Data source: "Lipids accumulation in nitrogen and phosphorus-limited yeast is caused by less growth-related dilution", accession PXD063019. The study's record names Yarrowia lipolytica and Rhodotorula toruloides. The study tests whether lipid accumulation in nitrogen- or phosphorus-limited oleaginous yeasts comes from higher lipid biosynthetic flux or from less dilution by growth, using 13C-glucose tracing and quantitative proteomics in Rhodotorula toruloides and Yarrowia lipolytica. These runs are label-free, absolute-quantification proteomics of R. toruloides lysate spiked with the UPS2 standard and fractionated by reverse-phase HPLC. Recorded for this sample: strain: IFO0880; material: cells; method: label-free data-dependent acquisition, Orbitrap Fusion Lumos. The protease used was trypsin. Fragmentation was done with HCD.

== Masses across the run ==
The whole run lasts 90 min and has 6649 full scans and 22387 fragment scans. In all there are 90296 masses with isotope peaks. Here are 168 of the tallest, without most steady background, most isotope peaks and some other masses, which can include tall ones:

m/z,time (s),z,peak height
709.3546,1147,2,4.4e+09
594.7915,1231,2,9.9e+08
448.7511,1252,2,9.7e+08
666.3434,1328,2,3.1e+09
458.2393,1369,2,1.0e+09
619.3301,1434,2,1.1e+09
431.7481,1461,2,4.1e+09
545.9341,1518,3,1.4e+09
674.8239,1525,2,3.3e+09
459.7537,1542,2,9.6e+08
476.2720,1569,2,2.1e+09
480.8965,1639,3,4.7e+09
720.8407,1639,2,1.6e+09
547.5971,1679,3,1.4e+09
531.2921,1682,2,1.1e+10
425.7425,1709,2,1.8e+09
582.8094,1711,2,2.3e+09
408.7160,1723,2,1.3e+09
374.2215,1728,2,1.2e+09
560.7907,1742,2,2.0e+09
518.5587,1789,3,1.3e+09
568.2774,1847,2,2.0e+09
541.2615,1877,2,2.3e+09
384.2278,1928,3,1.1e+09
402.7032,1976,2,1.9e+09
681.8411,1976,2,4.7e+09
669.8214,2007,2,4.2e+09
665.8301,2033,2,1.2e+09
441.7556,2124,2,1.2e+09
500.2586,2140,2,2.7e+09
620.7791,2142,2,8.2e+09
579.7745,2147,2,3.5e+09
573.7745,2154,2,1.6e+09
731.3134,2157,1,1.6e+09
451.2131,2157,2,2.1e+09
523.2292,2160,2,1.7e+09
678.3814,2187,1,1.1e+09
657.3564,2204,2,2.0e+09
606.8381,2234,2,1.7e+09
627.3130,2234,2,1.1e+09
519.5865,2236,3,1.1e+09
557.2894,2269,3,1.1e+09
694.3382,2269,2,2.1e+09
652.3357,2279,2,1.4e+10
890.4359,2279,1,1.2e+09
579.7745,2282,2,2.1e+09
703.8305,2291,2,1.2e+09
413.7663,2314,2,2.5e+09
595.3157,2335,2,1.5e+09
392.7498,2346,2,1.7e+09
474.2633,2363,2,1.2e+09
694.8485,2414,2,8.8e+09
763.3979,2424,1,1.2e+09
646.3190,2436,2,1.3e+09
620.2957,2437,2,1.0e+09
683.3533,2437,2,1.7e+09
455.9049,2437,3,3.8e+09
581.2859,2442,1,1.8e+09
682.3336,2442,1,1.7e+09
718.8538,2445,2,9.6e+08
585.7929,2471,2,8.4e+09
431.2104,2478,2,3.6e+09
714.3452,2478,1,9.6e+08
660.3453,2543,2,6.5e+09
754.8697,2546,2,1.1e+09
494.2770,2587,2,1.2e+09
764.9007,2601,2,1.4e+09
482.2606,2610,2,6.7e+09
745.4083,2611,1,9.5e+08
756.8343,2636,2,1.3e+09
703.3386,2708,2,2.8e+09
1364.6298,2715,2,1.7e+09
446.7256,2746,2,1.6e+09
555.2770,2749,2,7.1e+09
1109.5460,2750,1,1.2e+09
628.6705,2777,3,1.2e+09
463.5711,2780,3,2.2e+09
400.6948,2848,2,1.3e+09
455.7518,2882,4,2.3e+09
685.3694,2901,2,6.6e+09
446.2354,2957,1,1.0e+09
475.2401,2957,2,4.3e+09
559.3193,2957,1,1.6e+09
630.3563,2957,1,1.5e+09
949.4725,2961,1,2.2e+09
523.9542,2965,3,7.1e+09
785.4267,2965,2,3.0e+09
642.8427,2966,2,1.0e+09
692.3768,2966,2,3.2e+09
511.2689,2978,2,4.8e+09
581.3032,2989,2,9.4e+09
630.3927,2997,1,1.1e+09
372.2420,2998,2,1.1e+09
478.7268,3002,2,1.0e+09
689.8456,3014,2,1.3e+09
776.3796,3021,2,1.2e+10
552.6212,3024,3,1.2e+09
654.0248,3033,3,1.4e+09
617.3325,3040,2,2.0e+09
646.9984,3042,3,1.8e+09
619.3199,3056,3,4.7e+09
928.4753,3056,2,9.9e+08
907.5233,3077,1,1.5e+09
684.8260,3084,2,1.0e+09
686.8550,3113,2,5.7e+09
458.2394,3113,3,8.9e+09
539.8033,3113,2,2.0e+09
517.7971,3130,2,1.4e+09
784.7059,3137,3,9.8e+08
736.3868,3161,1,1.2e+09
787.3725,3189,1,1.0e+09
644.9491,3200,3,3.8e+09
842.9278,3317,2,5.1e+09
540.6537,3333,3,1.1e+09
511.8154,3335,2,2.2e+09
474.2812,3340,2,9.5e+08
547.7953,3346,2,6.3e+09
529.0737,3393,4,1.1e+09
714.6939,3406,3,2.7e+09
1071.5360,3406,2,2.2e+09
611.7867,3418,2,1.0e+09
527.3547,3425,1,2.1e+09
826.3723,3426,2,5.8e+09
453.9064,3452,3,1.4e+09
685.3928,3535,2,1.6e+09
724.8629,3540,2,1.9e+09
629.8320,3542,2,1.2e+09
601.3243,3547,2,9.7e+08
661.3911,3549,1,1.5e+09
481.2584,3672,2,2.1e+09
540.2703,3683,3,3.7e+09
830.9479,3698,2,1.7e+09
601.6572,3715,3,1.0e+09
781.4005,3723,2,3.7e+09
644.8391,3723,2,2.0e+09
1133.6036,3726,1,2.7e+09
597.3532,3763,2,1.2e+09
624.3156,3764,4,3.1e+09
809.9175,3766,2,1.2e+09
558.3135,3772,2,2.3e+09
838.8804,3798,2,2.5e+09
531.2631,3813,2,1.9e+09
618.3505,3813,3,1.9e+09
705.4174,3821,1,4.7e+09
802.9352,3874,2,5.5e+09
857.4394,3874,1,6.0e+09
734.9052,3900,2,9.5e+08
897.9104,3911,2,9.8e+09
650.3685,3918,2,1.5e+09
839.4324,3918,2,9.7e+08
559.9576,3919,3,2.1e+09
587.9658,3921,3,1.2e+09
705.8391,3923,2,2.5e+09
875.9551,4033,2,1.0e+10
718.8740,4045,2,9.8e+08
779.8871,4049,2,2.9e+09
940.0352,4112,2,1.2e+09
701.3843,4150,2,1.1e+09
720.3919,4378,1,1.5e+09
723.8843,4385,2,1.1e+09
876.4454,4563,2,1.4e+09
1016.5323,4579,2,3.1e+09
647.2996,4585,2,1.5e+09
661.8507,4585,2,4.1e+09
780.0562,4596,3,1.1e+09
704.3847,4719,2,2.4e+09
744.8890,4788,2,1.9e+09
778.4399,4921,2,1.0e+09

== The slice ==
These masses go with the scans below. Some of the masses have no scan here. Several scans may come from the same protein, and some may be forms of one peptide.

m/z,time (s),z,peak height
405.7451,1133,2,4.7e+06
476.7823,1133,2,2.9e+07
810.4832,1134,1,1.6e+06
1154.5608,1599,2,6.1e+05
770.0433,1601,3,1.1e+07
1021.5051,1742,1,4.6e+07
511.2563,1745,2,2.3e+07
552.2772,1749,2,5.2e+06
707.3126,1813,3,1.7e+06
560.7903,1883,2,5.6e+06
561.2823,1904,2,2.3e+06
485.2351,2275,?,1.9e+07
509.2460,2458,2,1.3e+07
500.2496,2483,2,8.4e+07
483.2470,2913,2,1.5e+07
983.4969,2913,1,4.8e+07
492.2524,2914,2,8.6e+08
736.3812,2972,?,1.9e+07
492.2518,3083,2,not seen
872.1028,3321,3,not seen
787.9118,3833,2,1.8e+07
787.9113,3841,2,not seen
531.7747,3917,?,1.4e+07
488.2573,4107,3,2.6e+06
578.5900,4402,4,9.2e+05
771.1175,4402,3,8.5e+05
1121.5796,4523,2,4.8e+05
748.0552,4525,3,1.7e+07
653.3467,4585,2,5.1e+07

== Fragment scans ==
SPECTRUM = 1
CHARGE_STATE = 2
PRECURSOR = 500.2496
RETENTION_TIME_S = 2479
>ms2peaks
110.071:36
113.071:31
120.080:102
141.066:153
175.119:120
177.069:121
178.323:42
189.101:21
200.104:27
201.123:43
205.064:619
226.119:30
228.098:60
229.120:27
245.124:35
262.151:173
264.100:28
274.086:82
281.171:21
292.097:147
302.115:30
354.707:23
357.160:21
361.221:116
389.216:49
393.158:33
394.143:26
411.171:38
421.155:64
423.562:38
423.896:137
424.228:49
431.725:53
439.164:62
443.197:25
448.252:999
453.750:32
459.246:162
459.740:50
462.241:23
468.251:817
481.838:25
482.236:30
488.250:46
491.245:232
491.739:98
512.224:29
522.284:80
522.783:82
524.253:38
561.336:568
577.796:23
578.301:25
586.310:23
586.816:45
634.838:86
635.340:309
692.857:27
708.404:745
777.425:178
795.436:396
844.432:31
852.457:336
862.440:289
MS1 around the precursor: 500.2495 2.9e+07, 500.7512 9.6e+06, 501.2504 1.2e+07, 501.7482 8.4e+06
Interpretation: M(+15.99)GSFISVSR
Probability: 99%
Source protein: Cytosol aminopeptidase family, catalytic domain-domain containing protein (AAT19DRAFT_12096, A0A2T0AFA6)
Matched peaks: 175.119 (y1) | 262.151 (y2) | 361.221 (y3) | 448.252 (y4) | 561.336 (y5) | 281.171 (y5++) | 708.404 (y6) | 354.707 (y6++) | 795.436 (y7) | 852.457 (y8) | 205.064 (b2) | 292.097 (b3) | 439.164 (b4) | 245.124 (y2-NH3) | 777.425 (y7-H2O) | 389.216 (y7-H2O++) | 141.066 (b2-CH4SO) | 228.098 (b3-CH4SO) | 274.086 (b3-H2O) | 421.155 (b4-H2O) | 488.250 (b5-CH4SO) | 177.069 (a2) | 264.100 (a3) | 411.171 (a4) | 468.251 (prec-CH4SO++) | 491.245 (prec-H2O++) | 491.739 (prec-NH3++) | 201.123 (internal-IS) | 120.080 (imm. F)

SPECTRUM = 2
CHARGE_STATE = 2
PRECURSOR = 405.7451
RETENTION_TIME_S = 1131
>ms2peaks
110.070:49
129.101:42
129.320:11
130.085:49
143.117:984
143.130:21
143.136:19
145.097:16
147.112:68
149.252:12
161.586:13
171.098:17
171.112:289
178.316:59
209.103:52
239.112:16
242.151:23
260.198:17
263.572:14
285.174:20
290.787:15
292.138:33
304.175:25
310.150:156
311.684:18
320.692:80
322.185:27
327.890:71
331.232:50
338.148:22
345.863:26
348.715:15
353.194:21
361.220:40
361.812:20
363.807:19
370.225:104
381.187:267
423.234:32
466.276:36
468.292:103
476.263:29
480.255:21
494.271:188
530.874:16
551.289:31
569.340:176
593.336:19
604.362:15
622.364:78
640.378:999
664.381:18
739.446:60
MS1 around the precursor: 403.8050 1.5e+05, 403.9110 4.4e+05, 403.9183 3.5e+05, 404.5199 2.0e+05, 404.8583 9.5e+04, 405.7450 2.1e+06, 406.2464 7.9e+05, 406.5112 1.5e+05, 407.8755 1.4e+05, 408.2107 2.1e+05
Interpretation: AVATHALK
Probability: 99%
Source protein: Cytosol aminopeptidase family, catalytic domain-domain containing protein (AAT19DRAFT_12096, A0A2T0AFA6)
Matched peaks: 147.112 (y1) | 260.198 (y2) | 331.232 (y3) | 468.292 (y4) | 569.340 (y5) | 285.174 (y5++) | 640.378 (y6) | 320.692 (y6++) | 739.446 (y7) | 370.225 (y7++) | 171.112 (b2) | 242.151 (b3) | 480.255 (b5) | 551.289 (b6) | 664.381 (b7) | 129.101 (y1-H2O) | 130.085 (y1-NH3) | 622.364 (y6-H2O) | 311.684 (y6-H2O++) | 361.220 (y7-H2O++) | 143.117 (a2) | 209.103 (internal-HA) | 239.112 (internal-TH) | 292.138 (internal-ATH-H2O) | 310.150 (internal-ATH) | 322.185 (internal-HAL) | 381.187 (internal-ATHA) | 423.234 (internal-THAL) | 110.070 (imm. H)

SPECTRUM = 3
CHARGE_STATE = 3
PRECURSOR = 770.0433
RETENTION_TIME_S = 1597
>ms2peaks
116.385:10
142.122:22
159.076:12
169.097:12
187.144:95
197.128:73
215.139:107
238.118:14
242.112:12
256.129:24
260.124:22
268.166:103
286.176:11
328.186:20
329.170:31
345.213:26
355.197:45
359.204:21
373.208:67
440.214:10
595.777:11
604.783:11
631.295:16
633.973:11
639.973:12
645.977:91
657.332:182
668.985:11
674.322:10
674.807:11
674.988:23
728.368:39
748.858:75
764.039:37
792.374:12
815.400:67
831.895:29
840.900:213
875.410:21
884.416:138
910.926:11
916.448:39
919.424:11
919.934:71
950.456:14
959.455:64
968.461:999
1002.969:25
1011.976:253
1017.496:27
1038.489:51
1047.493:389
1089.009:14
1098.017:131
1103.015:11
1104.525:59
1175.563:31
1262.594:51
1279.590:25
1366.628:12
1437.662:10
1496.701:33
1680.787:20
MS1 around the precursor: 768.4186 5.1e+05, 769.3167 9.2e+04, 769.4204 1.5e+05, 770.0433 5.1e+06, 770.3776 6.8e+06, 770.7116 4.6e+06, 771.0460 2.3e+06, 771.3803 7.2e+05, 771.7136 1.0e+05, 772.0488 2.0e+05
Interpretation: ITASPASPSPHSASTTSAPSNPSR
Probability: 99%
Source protein: Proteophosphoglycan ppg4 (AAT19DRAFT_11980, A0A2T0AEZ4)
Matched peaks: 359.204 (y3) | 657.332 (y6) | 329.170 (y6++) | 728.368 (y7) | 815.400 (y8) | 916.448 (y9) | 1017.496 (y10) | 1104.525 (y11) | 1175.563 (y12) | 1262.594 (y13) | 1496.701 (y15) | 748.858 (y15++) | 792.374 (y16++) | 1680.787 (y17) | 840.900 (y17++) | 884.416 (y18++) | 919.934 (y19++) | 968.461 (y20++) | 1011.976 (y21++) | 674.988 (y21+++) | 1047.493 (y22++) | 1098.017 (y23++) | 215.139 (b2) | 286.176 (b3) | 373.208 (b4) | 831.895 (y17-H2O++) | 875.410 (y18-H2O++) | 910.926 (y19-H2O++) | 959.455 (y20-H2O++) | 1002.969 (y21-H2O++) | 1038.489 (y22-H2O++) | 1089.009 (y23-H2O++) | 197.128 (b2-H2O) | 268.166 (b3-H2O) | 355.197 (b4-H2O) | 187.144 (a2) | 345.213 (a4) | 764.039 (prec-H2O+++) | 159.076 (internal-AS) | 169.097 (internal-PA) | 238.118 (internal-ASP-H2O) | 242.112 (internal-TAS-H2O) | 256.129 (internal-ASP) | 260.124 (internal-TAS) | 440.214 (internal-PASPS)

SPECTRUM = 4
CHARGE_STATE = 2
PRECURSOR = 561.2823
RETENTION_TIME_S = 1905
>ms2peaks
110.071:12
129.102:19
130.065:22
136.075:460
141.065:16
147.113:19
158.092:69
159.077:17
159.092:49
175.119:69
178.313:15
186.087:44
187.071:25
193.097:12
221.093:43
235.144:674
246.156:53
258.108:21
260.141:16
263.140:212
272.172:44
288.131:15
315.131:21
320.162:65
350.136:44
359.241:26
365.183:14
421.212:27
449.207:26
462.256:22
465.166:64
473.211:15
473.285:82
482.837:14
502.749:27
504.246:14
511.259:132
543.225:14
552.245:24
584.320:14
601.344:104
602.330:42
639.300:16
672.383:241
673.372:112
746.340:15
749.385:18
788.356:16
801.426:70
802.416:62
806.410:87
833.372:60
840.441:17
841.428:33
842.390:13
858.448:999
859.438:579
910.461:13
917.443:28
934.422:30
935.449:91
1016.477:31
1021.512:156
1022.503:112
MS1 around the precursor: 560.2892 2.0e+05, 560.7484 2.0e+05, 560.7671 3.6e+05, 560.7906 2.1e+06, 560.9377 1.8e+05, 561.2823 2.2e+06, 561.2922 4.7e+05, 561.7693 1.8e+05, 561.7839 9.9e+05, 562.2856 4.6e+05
Interpretation: VYGEAQNLAR at M+1
Probability: 85%
Source protein: Cytosol aminopeptidase family, catalytic domain-domain containing protein (AAT19DRAFT_12096, A0A2T0AFA6)
Matched peaks: 175.119 (y1) | 246.156 (y2) | 359.241 (y3) | 473.285 (y4) | 601.344 (y5) | 672.383 (y6) | 801.426 (y7) | 858.448 (y8) | 1021.512 (y9) | 511.259 (y9++) | 263.140 (b2) | 320.162 (b3) | 449.207 (b4) | 158.092 (y1-NH3) | 584.320 (y5-NH3) | 840.441 (y8-H2O) | 841.428 (y8-NH3) | 421.212 (y8-NH3++) | 502.749 (y9-NH3++) | 235.144 (a2) | 159.077 (internal-GE-CO) | 187.071 (internal-GE) | 193.097 (internal-YG-CO) | 221.093 (internal-YG) | 258.108 (internal-GEA) | 350.136 (internal-YGE) | 136.075 (imm. Y)

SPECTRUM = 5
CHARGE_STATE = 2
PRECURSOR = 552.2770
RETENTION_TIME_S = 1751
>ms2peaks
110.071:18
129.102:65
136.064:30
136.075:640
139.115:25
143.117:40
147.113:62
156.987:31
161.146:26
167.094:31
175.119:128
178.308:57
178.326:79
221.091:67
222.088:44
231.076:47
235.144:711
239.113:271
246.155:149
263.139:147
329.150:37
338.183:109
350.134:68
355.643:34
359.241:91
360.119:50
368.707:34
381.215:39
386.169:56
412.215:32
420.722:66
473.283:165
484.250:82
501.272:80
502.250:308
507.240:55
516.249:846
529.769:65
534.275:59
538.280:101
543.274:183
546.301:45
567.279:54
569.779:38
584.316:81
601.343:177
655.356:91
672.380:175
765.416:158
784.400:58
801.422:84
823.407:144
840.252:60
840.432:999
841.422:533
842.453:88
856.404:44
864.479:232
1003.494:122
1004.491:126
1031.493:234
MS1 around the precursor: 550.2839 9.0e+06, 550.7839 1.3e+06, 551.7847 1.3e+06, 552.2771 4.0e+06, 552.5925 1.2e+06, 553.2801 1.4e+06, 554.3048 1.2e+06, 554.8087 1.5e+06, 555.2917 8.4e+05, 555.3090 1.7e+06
Interpretation: no reliable match

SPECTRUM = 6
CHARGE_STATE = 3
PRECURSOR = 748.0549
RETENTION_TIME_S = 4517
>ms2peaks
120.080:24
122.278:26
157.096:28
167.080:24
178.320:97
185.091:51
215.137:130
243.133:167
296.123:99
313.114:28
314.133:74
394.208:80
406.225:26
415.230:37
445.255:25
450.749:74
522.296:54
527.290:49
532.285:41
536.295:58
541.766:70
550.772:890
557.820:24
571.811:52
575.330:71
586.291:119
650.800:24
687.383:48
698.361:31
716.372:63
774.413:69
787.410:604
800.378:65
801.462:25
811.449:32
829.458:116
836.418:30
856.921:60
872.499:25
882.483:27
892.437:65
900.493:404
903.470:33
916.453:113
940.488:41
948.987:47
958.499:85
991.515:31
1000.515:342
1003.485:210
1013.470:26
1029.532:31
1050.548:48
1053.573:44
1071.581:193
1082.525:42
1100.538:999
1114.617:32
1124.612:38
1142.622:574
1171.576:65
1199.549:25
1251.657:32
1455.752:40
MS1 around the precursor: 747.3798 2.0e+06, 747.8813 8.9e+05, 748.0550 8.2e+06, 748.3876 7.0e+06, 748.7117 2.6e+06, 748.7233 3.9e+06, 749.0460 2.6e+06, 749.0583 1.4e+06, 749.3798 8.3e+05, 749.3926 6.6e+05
Interpretation: LEPPHLSPSLAPSEPDTWLR
Probability: 99%
Source protein: FGENESH: predicted gene_15.26 protein (FGENESH: predicted gene_15.26, A0A0K3CMJ5)
Matched peaks: 575.330 (y4) | 787.410 (y6) | 394.208 (y6++) | 916.453 (y7) | 1003.485 (y8) | 1100.538 (y9) | 550.772 (y9++) | 1171.576 (y10) | 586.291 (y10++) | 903.470 (y16++) | 1000.515 (y18++) | 243.133 (b2) | 687.383 (b6) | 774.413 (b7) | 958.499 (b9) | 1071.581 (b10) | 536.295 (b10++) | 1142.622 (b11) | 571.811 (b11++) | 1455.752 (b14) | 1082.525 (y9-H2O) | 541.766 (y9-H2O++) | 991.515 (y18-H2O++) | 940.488 (b9-H2O) | 1053.573 (b10-H2O) | 527.290 (b10-H2O++) | 1124.612 (b11-H2O) | 215.137 (a2) | 157.096 (internal-SP-CO) | 167.080 (internal-SP-H2O) | 185.091 (internal-SP) | 296.123 (internal-PSE-H2O) | 314.133 (internal-PSE) | 445.255 (internal-PPHL) | 532.285 (internal-PPHLS)

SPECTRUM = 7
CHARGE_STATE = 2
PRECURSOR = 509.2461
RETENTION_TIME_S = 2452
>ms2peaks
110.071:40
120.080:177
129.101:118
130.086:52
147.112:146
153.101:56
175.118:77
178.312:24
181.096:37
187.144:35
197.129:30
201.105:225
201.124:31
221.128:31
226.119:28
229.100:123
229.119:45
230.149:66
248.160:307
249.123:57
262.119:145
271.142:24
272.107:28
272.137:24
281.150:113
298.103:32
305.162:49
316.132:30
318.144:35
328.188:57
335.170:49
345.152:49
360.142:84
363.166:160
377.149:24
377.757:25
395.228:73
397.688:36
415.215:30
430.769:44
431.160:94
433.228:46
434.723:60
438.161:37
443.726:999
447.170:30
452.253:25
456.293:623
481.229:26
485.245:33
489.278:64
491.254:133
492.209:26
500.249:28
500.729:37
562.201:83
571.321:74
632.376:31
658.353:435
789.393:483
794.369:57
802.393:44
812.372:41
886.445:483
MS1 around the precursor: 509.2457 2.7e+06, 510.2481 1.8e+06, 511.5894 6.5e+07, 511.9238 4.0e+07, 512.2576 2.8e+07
Interpretation: MPMSDPALR
Probability: 99%
Source protein: BY PROTMAP: gi|342319478|gb|EGU11426.1| Proteophosphoglycan ppg4 [Rhodotorula glutinis ATCC 204091] (FGENESH: predicted gene_13.109, A0A0K3CN67)
Matched peaks: 175.118 (y1) | 456.293 (y4) | 571.321 (y5) | 658.353 (y6) | 789.393 (y7) | 886.445 (y8) | 443.726 (y8++) | 229.100 (b2) | 360.142 (b3) | 447.170 (b4) | 562.201 (b5) | 434.723 (y8-H2O++) | 201.105 (a2) | 500.729 (prec-NH3++) | 316.132 (internal-PMS) | 431.160 (internal-PMSD)

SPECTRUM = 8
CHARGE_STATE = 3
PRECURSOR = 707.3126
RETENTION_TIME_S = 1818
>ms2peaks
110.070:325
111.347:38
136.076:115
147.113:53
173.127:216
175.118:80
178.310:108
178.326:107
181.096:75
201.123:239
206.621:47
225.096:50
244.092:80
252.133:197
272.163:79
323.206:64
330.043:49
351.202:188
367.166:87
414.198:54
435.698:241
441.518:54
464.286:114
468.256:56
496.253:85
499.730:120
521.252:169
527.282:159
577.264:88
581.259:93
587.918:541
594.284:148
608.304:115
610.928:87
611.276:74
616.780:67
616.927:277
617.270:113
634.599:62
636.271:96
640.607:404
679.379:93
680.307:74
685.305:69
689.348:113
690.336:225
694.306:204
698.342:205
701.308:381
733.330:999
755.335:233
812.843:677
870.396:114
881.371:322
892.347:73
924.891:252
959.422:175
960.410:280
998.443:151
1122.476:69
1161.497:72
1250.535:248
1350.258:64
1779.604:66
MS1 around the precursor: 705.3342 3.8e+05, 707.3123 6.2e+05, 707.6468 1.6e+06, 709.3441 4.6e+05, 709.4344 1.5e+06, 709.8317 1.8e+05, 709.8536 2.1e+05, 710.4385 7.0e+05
Interpretation: SLASHDGGYAYGAHPDQSMR
Probability: 99%
Source protein: FGENESH: predicted gene_4.216 protein (FGENESH: predicted gene_4.216, A0A0K3C9Z8)
Matched peaks: 175.118 (y1) | 521.252 (y4) | 636.271 (y5) | 733.330 (y6) | 367.166 (y6++) | 870.396 (y7) | 435.698 (y7++) | 998.443 (y9) | 499.730 (y9++) | 1161.497 (y10) | 581.259 (y10++) | 616.780 (y11++) | 755.335 (y14++) | 812.843 (y15++) | 881.371 (y16++) | 924.891 (y17++) | 616.927 (y17+++) | 960.410 (y18++) | 640.607 (y18+++) | 201.123 (b2) | 272.163 (b3) | 496.253 (b5) | 611.276 (b6) | 959.422 (b10) | 1122.476 (b11) | 1250.535 (b13) | 694.306 (b14++) | 685.305 (b14-H2O++) | 173.127 (a2) | 468.256 (a5) | 701.308 (prec-H2O+++) | 225.096 (internal-SH) | 244.092 (internal-DQ) | 110.070 (imm. H) | 136.076 (imm. Y)

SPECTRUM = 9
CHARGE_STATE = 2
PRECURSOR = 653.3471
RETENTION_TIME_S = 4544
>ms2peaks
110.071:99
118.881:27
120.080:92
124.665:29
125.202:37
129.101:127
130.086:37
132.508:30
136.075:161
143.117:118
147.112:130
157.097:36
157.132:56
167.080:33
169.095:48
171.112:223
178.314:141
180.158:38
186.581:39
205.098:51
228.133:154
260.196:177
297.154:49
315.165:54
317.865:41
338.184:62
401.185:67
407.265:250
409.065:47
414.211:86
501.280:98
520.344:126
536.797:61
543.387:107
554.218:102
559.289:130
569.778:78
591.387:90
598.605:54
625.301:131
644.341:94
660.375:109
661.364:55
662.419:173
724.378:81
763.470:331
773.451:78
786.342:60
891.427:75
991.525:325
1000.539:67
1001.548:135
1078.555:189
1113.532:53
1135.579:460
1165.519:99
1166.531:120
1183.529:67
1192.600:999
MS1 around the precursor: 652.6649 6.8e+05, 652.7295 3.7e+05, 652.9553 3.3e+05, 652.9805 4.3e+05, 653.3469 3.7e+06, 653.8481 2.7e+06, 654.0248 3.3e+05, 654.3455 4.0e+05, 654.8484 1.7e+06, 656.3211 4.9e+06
Interpretation: LGGSC(+125.05)TAAIFLK
Probability: 99%
Source protein: Cytosol aminopeptidase family, catalytic domain-domain containing protein (AAT19DRAFT_12096, A0A2T0AFA6)
Matched peaks: 147.112 (y1) | 260.196 (y2) | 407.265 (y3) | 520.344 (y4) | 591.387 (y5) | 662.419 (y6) | 763.470 (y7) | 991.525 (y8) | 1078.555 (y9) | 1135.579 (y10) | 1192.600 (y11) | 171.112 (b2) | 228.133 (b3) | 315.165 (b4) | 786.342 (b8) | 129.101 (y1-H2O) | 130.086 (y1-NH3) | 559.289 (y10-H2O++) | 297.154 (b4-H2O) | 143.117 (a2) | 644.341 (prec-H2O++) | 120.080 (imm. F)

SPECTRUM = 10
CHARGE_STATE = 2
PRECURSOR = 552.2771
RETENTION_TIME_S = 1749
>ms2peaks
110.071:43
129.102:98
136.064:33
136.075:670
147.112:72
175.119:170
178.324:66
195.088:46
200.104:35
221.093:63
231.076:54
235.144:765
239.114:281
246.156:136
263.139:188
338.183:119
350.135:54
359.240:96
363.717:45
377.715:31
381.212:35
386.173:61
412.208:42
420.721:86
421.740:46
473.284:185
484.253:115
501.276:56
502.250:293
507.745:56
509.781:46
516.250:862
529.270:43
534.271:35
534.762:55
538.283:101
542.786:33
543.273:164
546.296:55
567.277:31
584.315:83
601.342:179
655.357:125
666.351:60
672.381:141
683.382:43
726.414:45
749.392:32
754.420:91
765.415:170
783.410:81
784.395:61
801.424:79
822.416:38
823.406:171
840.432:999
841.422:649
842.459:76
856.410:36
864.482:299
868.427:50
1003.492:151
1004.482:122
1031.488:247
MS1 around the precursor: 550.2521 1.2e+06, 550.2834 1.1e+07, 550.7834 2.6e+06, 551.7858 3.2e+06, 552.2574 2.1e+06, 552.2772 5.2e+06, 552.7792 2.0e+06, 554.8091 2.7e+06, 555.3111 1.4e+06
Interpretation: no reliable match

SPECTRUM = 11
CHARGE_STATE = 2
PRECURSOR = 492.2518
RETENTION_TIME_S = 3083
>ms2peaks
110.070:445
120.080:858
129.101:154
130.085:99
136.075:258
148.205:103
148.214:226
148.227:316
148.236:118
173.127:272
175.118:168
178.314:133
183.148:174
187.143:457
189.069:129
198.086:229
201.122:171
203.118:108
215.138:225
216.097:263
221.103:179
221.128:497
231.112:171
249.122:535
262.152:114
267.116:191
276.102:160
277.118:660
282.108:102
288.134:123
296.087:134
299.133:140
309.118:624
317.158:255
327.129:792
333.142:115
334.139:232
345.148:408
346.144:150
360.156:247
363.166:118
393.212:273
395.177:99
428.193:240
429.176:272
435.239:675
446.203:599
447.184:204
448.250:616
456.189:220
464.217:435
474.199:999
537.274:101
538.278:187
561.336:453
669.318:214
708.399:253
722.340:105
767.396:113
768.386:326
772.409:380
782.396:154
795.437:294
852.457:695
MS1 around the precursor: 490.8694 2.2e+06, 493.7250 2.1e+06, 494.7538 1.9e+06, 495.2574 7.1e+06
Against scan 1, this peptide measures about 16.00 Da lighter. Shared peaks include that scan's y1, y2, y4, y5, y6, y7 and y8. Moved by the same mass: that scan's b2 to 189.069, b3 to 276.102.
Interpretation: MGSFISVSR
Probability: 99%
Source protein: Cytosol aminopeptidase family, catalytic domain-domain containing protein (AAT19DRAFT_12096, A0A2T0AFA6)
Matched peaks: 175.118 (y1) | 262.152 (y2) | 448.250 (y4) | 561.336 (y5) | 708.399 (y6) | 795.437 (y7) | 852.457 (y8) | 189.069 (b2) | 276.102 (b3) | 120.080 (imm. F)

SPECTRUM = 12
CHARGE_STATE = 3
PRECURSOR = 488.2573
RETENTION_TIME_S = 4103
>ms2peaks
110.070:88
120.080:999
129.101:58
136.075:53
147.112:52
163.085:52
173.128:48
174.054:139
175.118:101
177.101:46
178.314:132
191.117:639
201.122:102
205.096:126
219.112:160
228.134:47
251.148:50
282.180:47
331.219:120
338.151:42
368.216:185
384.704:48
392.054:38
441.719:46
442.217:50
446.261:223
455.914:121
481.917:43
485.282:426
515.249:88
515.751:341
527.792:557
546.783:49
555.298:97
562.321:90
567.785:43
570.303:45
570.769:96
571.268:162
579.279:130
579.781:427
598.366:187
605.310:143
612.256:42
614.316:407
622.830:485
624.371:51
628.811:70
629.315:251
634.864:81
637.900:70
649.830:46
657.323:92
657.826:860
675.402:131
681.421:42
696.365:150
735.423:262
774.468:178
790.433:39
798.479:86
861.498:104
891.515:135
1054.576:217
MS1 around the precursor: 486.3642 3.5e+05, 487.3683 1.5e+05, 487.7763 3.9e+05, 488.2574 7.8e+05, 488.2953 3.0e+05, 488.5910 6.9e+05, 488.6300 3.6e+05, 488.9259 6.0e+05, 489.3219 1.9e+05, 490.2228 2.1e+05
Interpretation: not identified

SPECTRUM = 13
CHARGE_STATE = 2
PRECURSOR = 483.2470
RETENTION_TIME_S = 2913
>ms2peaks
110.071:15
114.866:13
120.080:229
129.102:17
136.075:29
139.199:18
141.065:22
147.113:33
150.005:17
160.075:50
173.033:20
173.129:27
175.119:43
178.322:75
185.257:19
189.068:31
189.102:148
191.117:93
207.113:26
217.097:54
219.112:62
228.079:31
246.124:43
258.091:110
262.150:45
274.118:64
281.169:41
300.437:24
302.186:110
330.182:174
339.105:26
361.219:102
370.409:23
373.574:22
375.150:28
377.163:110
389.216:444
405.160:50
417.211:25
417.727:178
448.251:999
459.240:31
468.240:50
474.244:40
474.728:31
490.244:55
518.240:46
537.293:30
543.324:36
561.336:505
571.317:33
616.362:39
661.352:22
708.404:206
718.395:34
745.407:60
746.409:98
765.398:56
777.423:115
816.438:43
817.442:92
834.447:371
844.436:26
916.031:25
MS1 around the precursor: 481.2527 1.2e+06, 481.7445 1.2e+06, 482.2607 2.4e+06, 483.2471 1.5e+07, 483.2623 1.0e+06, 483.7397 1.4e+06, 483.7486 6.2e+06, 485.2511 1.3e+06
Compared with scan 11, this peptide measures about 18.01 Da lighter. The peaks in common include scan 11's b2, y1, y2, y4, y5 and y6. Shifted by that mass: that scan's b3 to 258.091, y7 to 777.423, y8 to 834.447.
Interpretation: MGS(-18.01)FISVSR
Probability: 90%
Source protein: Cytosol aminopeptidase family, catalytic domain-domain containing protein (AAT19DRAFT_12096, A0A2T0AFA6)
Matched peaks: 175.119 (y1) | 262.150 (y2) | 361.219 (y3) | 448.251 (y4) | 561.336 (y5) | 281.169 (y5++) | 708.404 (y6) | 777.423 (y7) | 389.216 (y7++) | 834.447 (y8) | 417.727 (y8++) | 189.068 (b2) | 258.091 (b3) | 405.160 (b4) | 518.240 (b5) | 543.324 (y5-H2O) | 816.438 (y8-H2O) | 377.163 (a4) | 474.244 (prec-H2O++) | 189.102 (internal-S(-18.01)F-CO) | 217.097 (internal-S(-18.01)F) | 274.118 (internal-GS(-18.01)F) | 330.182 (internal-S(-18.01)FI) | 417.211 (internal-S(-18.01)FIS) | 120.080 (imm. F)

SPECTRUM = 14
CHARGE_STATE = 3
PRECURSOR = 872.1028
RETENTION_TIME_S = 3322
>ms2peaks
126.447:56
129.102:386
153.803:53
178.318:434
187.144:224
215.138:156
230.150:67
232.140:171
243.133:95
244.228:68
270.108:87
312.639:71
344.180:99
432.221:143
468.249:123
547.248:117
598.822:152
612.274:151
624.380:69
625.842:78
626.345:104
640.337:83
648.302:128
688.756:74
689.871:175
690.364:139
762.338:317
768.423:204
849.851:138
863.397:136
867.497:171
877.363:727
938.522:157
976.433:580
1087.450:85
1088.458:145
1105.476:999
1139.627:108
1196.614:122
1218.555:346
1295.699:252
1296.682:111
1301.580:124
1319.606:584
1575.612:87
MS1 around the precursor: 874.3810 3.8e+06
Interpretation: ATKPGDVVVASNGVTIEVDNTDAEGR
Probability: 99%
Source protein: Cytosol aminopeptidase family, catalytic domain-domain containing protein (AAT19DRAFT_12096, A0A2T0AFA6)
Matched peaks: 232.140 (y2) | 432.221 (y4) | 547.248 (y5) | 648.302 (y6) | 762.338 (y7) | 877.363 (y8) | 976.433 (y9) | 1105.476 (y10) | 1218.555 (y11) | 1319.606 (y12) | 768.423 (b8) | 867.497 (b9) | 938.522 (b10) | 1139.627 (b12) | 1196.614 (b13) | 598.822 (b13++) | 1295.699 (b14) | 1087.450 (y10-H2O) | 1088.458 (y10-NH3) | 1301.580 (y12-H2O) | 689.871 (b15-H2O++) | 690.364 (b15-NH3++) | 187.144 (internal-TI-CO) | 215.138 (internal-TI) | 230.150 (internal-TK) | 243.133 (internal-IE) | 270.108 (internal-PGD) | 344.180 (internal-TIE) | 468.249 (internal-PGDVV)

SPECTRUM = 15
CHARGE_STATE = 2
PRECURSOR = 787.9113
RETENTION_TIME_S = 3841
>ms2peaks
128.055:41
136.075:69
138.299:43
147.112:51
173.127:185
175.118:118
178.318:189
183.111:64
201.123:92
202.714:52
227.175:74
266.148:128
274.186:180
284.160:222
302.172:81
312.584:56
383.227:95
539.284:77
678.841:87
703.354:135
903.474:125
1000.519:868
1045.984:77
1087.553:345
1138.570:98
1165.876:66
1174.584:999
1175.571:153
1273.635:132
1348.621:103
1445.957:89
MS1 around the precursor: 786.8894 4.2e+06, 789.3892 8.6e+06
Interpretation: LSTVSSPSLWQDVR
Probability: 99%
Source protein: Ubiquitin-like domain-containing protein (FGENESH: predicted gene_18.84, A0A0K3CS56)
Matched peaks: 175.118 (y1) | 274.186 (y2) | 703.354 (y5) | 903.474 (y7) | 1000.519 (y8) | 1087.553 (y9) | 1174.584 (y10) | 1273.635 (y11) | 201.123 (b2) | 302.172 (b3) | 678.841 (y12-H2O++) | 183.111 (b2-H2O) | 284.160 (b3-H2O) | 383.227 (b4-H2O) | 173.127 (a2)

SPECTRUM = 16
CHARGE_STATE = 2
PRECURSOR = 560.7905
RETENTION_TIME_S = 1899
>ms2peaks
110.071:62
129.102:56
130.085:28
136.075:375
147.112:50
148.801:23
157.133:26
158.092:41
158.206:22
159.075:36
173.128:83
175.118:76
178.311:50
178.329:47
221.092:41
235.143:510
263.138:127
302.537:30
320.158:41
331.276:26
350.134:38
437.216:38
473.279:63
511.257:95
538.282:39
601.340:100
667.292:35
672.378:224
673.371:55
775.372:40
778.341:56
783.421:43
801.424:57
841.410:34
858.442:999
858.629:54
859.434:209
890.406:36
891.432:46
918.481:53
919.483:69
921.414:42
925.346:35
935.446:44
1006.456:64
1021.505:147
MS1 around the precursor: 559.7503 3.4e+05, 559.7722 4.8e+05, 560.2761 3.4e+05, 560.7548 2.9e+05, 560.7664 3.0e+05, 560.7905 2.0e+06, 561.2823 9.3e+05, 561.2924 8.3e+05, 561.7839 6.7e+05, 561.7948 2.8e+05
Interpretation: VYGEAQNLAR
Probability: 99%
Source protein: Cytosol aminopeptidase family, catalytic domain-domain containing protein (AAT19DRAFT_12096, A0A2T0AFA6)
Matched peaks: 175.118 (y1) | 473.279 (y4) | 601.340 (y5) | 672.378 (y6) | 801.424 (y7) | 858.442 (y8) | 1021.505 (y9) | 511.257 (y9++) | 263.138 (b2) | 320.158 (b3) | 158.092 (y1-NH3) | 783.421 (y7-H2O) | 841.410 (y8-NH3) | 235.143 (a2) | 221.092 (internal-YG) | 350.134 (internal-YGE) | 136.075 (imm. Y)

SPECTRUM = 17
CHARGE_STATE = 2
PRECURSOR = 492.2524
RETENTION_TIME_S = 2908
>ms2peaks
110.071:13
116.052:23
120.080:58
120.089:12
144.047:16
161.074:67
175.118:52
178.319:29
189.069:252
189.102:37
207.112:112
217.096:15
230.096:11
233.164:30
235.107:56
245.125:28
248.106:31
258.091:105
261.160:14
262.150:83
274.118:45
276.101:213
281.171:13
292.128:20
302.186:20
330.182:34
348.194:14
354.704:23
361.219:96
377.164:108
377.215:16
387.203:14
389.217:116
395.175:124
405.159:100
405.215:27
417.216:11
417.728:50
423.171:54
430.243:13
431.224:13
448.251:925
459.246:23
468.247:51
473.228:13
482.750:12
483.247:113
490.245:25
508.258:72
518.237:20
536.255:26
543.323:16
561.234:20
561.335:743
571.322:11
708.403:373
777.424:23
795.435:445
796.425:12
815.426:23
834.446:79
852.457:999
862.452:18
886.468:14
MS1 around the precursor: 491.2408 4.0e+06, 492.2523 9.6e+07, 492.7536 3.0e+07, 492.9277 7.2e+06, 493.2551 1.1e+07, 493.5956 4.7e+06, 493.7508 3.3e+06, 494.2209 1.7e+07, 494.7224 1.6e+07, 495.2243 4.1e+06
The same precursor as scan 11, but 3 min earlier. The peaks in common include scan 11's b3, y1, y2, y4, y5, y6, y7 and y8.
Interpretation: MGSFISVSR
Probability: 99%
Source protein: Cytosol aminopeptidase family, catalytic domain-domain containing protein (AAT19DRAFT_12096, A0A2T0AFA6)
Matched peaks: 175.118 (y1) | 262.150 (y2) | 361.219 (y3) | 448.251 (y4) | 561.335 (y5) | 281.171 (y5++) | 708.403 (y6) | 354.704 (y6++) | 795.435 (y7) | 852.457 (y8) | 189.069 (b2) | 276.101 (b3) | 423.171 (b4) | 536.255 (b5) | 245.125 (y2-NH3) | 430.243 (y4-H2O) | 431.224 (y4-NH3) | 543.323 (y5-H2O) | 777.424 (y7-H2O) | 389.217 (y7-H2O++) | 834.446 (y8-H2O) | 417.728 (y8-H2O++) | 258.091 (b3-H2O) | 405.159 (b4-H2O) | 518.237 (b5-H2O) | 161.074 (a2) | 248.106 (a3) | 395.175 (a4) | 508.258 (a5) | 483.247 (prec-H2O++) | 207.112 (internal-SF-CO) | 217.096 (internal-SF-H2O) | 233.164 (internal-FI-CO) | 235.107 (internal-SF) | 261.160 (internal-FI) | 274.118 (internal-GSF-H2O) | 292.128 (internal-GSF) | 330.182 (internal-SFI-H2O) | 348.194 (internal-SFI) | 405.215 (internal-GSFI) | 120.080 (imm. F)

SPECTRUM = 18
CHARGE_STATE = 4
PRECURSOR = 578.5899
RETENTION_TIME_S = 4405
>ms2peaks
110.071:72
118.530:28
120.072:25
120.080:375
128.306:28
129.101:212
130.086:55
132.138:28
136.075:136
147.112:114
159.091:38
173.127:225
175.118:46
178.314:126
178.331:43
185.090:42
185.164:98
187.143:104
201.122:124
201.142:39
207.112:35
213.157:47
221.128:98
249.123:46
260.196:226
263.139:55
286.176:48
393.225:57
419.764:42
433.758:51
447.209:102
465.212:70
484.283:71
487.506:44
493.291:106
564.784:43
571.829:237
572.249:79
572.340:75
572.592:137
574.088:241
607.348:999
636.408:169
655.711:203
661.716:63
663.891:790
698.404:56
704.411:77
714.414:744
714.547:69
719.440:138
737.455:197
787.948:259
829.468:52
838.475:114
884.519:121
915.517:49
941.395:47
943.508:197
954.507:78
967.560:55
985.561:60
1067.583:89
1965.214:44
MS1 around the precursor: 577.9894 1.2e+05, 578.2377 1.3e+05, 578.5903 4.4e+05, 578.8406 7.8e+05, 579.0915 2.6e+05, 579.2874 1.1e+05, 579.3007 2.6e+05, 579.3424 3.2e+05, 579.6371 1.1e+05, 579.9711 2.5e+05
Interpretation: SLKPPLTFTLAARPTATIGDLK
Probability: 99%
Source protein: Ubiquitin-like domain-containing protein (FGENESH: predicted gene_18.84, A0A0K3CS56)
Matched peaks: 147.112 (y1) | 260.196 (y2) | 915.517 (y9) | 571.829 (y11++) | 607.348 (y12++) | 663.891 (y13++) | 714.414 (y14++) | 787.948 (y15++) | 838.475 (y16++) | 661.716 (y19+++) | 704.411 (y20+++) | 201.122 (b2) | 636.408 (b6) | 737.455 (b7) | 884.519 (b8) | 985.561 (b9) | 493.291 (b9++) | 129.101 (y1-H2O) | 130.086 (y1-NH3) | 829.468 (y16-H2O++) | 719.440 (b7-H2O) | 433.758 (b8-H2O++) | 967.560 (b9-H2O) | 484.283 (b9-H2O++) | 173.127 (a2) | 574.088 (prec-H2O++++) | 221.128 (internal-TF-CO) | 249.123 (internal-TF) | 286.176 (internal-TLA) | 120.080 (imm. F)

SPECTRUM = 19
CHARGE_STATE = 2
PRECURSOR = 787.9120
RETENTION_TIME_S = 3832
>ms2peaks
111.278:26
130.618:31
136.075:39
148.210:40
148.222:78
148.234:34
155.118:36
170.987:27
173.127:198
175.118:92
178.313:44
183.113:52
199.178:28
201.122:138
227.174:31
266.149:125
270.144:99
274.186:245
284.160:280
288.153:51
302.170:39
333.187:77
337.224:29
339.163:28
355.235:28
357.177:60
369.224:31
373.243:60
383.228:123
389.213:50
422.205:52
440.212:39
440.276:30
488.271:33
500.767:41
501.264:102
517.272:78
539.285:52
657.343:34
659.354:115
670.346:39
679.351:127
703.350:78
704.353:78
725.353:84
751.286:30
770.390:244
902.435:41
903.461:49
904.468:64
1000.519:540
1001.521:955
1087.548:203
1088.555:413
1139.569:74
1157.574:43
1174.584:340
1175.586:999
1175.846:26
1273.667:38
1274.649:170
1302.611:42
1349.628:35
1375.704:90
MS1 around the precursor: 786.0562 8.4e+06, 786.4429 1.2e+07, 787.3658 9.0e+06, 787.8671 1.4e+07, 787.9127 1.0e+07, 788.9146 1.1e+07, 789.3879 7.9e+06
The same precursor as scan 15 and at about the same time. The peaks in common include that scan's b3, y1, y2, y5, y7, y8, y9 and y10.
Interpretation: LSTVSSPSLWQDVR
Probability: 99%
Source protein: Ubiquitin-like domain-containing protein (FGENESH: predicted gene_18.84, A0A0K3CS56)
Matched peaks: 175.118 (y1) | 274.186 (y2) | 389.213 (y3) | 517.272 (y4) | 703.350 (y5) | 903.461 (y7) | 1000.519 (y8) | 500.767 (y8++) | 1087.548 (y9) | 1174.584 (y10) | 201.122 (b2) | 302.170 (b3) | 488.271 (b5) | 183.113 (b2-H2O) | 284.160 (b3-H2O) | 383.228 (b4-H2O) | 173.127 (a2) | 270.144 (internal-STV-H2O) | 288.153 (internal-STV)

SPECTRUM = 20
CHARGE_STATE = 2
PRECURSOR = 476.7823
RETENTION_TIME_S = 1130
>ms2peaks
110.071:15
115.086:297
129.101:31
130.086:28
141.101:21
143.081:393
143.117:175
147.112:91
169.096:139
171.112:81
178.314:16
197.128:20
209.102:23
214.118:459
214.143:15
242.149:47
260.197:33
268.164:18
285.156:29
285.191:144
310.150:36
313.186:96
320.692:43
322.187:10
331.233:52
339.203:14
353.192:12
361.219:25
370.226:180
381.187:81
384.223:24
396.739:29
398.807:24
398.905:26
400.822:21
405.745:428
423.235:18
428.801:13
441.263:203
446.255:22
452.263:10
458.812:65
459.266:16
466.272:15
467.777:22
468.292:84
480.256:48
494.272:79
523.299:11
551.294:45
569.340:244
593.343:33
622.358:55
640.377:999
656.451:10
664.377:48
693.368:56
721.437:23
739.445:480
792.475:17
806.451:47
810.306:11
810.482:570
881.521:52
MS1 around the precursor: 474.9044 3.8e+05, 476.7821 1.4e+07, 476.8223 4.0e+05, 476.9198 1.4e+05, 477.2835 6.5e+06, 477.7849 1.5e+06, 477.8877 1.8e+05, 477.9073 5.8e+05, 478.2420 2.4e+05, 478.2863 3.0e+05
Against scan 2, this peptide measures about 142.07 Da heavier. The two peak together, so the shorter may have broken off the longer in the ion source. The peaks in common include that scan's y2, y3, y4, y5, y6, y6++, y7 and y7++. Moved by the same mass: scan 2's b2 to 313.186 (b4 here), b3 to 384.223 (b5 here), b6 to 693.368 (b8 here), b7 to 806.451 (b9 here).
Interpretation: AAAVATHALK
Probability: 99%
Source protein: Cytosol aminopeptidase family, catalytic domain-domain containing protein (AAT19DRAFT_12096, A0A2T0AFA6)
Matched peaks: 147.112 (y1) | 260.197 (y2) | 331.233 (y3) | 468.292 (y4) | 569.340 (y5) | 640.377 (y6) | 320.692 (y6++) | 739.445 (y7) | 370.226 (y7++) | 810.482 (y8) | 405.745 (y8++) | 881.521 (y9) | 441.263 (y9++) | 143.081 (b2) | 214.118 (b3) | 313.186 (b4) | 384.223 (b5) | 693.368 (b8) | 806.451 (b9) | 129.101 (y1-H2O) | 130.086 (y1-NH3) | 721.437 (y7-H2O) | 361.219 (y7-H2O++) | 792.475 (y8-H2O) | 396.739 (y8-H2O++) | 115.086 (a2) | 285.191 (a4) | 467.777 (prec-H2O++) | 143.117 (internal-AV-CO) | 171.112 (internal-AV) | 209.102 (internal-HA) | 242.149 (internal-AAV) | 310.150 (internal-ATH) | 322.187 (internal-HAL) | 381.187 (internal-ATHA) | 423.235 (internal-THAL) | 110.071 (imm. H)

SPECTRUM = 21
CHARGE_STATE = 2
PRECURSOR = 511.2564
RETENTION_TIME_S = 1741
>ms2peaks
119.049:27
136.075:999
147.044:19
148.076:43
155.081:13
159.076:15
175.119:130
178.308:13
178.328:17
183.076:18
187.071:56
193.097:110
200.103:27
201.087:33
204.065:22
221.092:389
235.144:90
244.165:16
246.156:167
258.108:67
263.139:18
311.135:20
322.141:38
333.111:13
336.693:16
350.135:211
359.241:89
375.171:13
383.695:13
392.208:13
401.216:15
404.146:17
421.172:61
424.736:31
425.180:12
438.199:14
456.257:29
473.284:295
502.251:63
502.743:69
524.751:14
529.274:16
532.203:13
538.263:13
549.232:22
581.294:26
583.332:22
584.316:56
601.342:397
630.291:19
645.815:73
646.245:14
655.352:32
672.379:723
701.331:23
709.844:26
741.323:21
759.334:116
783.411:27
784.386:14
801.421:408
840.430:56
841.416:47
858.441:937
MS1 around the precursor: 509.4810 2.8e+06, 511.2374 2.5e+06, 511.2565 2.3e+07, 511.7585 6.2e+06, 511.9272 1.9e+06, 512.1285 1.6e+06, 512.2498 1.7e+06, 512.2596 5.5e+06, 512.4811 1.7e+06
Relative to scan 16, the neutral mass is about 99.07 Da lighter. Recurring here: that scan's y1, y4, y5, y6, y7 and y8. Moved by the same mass: that scan's b3 to 221.092 (b2 here).
Interpretation: YGEAQNLAR
Probability: 99%
Source protein: Cytosol aminopeptidase family, catalytic domain-domain containing protein (AAT19DRAFT_12096, A0A2T0AFA6)
Matched peaks: 175.119 (y1) | 246.156 (y2) | 359.241 (y3) | 473.284 (y4) | 601.342 (y5) | 672.379 (y6) | 336.693 (y6++) | 801.421 (y7) | 401.216 (y7++) | 858.441 (y8) | 221.092 (b2) | 350.135 (b3) | 421.172 (b4) | 549.232 (b5) | 456.257 (y4-NH3) | 584.316 (y5-NH3) | 655.352 (y6-NH3) | 783.411 (y7-H2O) | 392.208 (y7-H2O++) | 840.430 (y8-H2O) | 841.416 (y8-NH3) | 532.203 (b5-NH3) | 646.245 (b6-NH3) | 759.334 (b7-NH3) | 193.097 (a2) | 322.141 (a3) | 502.251 (prec-H2O++) | 502.743 (prec-NH3++) | 159.076 (internal-GE-CO) | 183.076 (internal-EA-H2O) | 187.071 (internal-GE) | 200.103 (internal-AQ) | 201.087 (internal-EA) | 258.108 (internal-GEA) | 136.075 (imm. Y)

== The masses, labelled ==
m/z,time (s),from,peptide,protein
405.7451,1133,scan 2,AVATHALK,"Cytosol aminopeptidase family, catalytic domain-domain containing protein (A0A2T0AFA6)"
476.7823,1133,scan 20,AAAVATHALK,"Cytosol aminopeptidase family, catalytic domain-domain containing protein (A0A2T0AFA6)"
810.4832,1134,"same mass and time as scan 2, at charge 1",AVATHALK,"Cytosol aminopeptidase family, catalytic domain-domain containing protein (A0A2T0AFA6)"
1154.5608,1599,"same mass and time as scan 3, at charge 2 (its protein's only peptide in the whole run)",ITASPASPSPHSASTTSAPSNPSR,Proteophosphoglycan ppg4 (A0A2T0AEZ4) (rests on one peptide)
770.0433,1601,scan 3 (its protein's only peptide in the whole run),ITASPASPSPHSASTTSAPSNPSR,Proteophosphoglycan ppg4 (A0A2T0AEZ4) (rests on one peptide)
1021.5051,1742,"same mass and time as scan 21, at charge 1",YGEAQNLAR,"Cytosol aminopeptidase family, catalytic domain-domain containing protein (A0A2T0AFA6)"
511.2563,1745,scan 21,YGEAQNLAR,"Cytosol aminopeptidase family, catalytic domain-domain containing protein (A0A2T0AFA6)"
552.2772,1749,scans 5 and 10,not assigned,-
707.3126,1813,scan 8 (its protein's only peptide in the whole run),SLASHDGGYAYGAHPDQSMR,FGENESH: predicted gene_4.216 protein (A0A0K3C9Z8) (rests on one peptide)
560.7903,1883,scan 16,VYGEAQNLAR,"Cytosol aminopeptidase family, catalytic domain-domain containing protein (A0A2T0AFA6)"
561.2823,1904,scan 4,VYGEAQNLAR at M+1,"Cytosol aminopeptidase family, catalytic domain-domain containing protein (A0A2T0AFA6)"
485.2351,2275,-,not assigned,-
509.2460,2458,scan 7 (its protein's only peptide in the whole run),MPMSDPALR,BY PROTMAP: gi|342319478|gb|EGU11426.1| Proteophosphoglycan ppg4 [Rhodotorula glutinis ATCC 204091] (A0A0K3CN67) (rests on one peptide)
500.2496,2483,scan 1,M(+15.99)GSFISVSR,"Cytosol aminopeptidase family, catalytic domain-domain containing protein (A0A2T0AFA6)"
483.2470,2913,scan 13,MGS(-18.01)FISVSR,"Cytosol aminopeptidase family, catalytic domain-domain containing protein (A0A2T0AFA6)"
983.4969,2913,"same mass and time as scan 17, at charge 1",MGSFISVSR,"Cytosol aminopeptidase family, catalytic domain-domain containing protein (A0A2T0AFA6)"
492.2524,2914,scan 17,MGSFISVSR,"Cytosol aminopeptidase family, catalytic domain-domain containing protein (A0A2T0AFA6)"
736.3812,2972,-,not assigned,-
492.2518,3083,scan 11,MGSFISVSR,"Cytosol aminopeptidase family, catalytic domain-domain containing protein (A0A2T0AFA6)"
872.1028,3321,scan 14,ATKPGDVVVASNGVTIEVDNTDAEGR,"Cytosol aminopeptidase family, catalytic domain-domain containing protein (A0A2T0AFA6)"
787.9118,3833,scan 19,LSTVSSPSLWQDVR,Ubiquitin-like domain-containing protein (A0A0K3CS56)
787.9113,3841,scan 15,LSTVSSPSLWQDVR,Ubiquitin-like domain-containing protein (A0A0K3CS56)
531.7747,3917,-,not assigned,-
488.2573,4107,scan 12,not assigned,-
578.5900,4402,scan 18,SLKPPLTFTLAARPTATIGDLK,Ubiquitin-like domain-containing protein (A0A0K3CS56)
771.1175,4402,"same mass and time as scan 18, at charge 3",SLKPPLTFTLAARPTATIGDLK,Ubiquitin-like domain-containing protein (A0A0K3CS56)
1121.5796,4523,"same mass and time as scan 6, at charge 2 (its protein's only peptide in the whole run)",LEPPHLSPSLAPSEPDTWLR,FGENESH: predicted gene_15.26 protein (A0A0K3CMJ5) (rests on one peptide)
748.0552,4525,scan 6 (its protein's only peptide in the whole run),LEPPHLSPSLAPSEPDTWLR,FGENESH: predicted gene_15.26 protein (A0A0K3CMJ5) (rests on one peptide)
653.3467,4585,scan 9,LGGSC(+125.05)TAAIFLK,"Cytosol aminopeptidase family, catalytic domain-domain containing protein (A0A2T0AFA6)"

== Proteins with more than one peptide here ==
- Scans 1, 2, 4, 9, 11, 13, 14, 16, 17, 20 and 21: 7 peptides of Cytosol aminopeptidase family, catalytic domain-domain containing protein (AAT19DRAFT_12096, A0A2T0AFA6). These scans cover residues 102-111, 187-196, 240-248, 338-363 and 452-463 of its 526 residues.
- Scans 15, 18 and 19: 2 peptides of Ubiquitin-like domain-containing protein (FGENESH: predicted gene_18.84, A0A0K3CS56). These scans cover residues 80-101 and 212-225 of its 273 residues.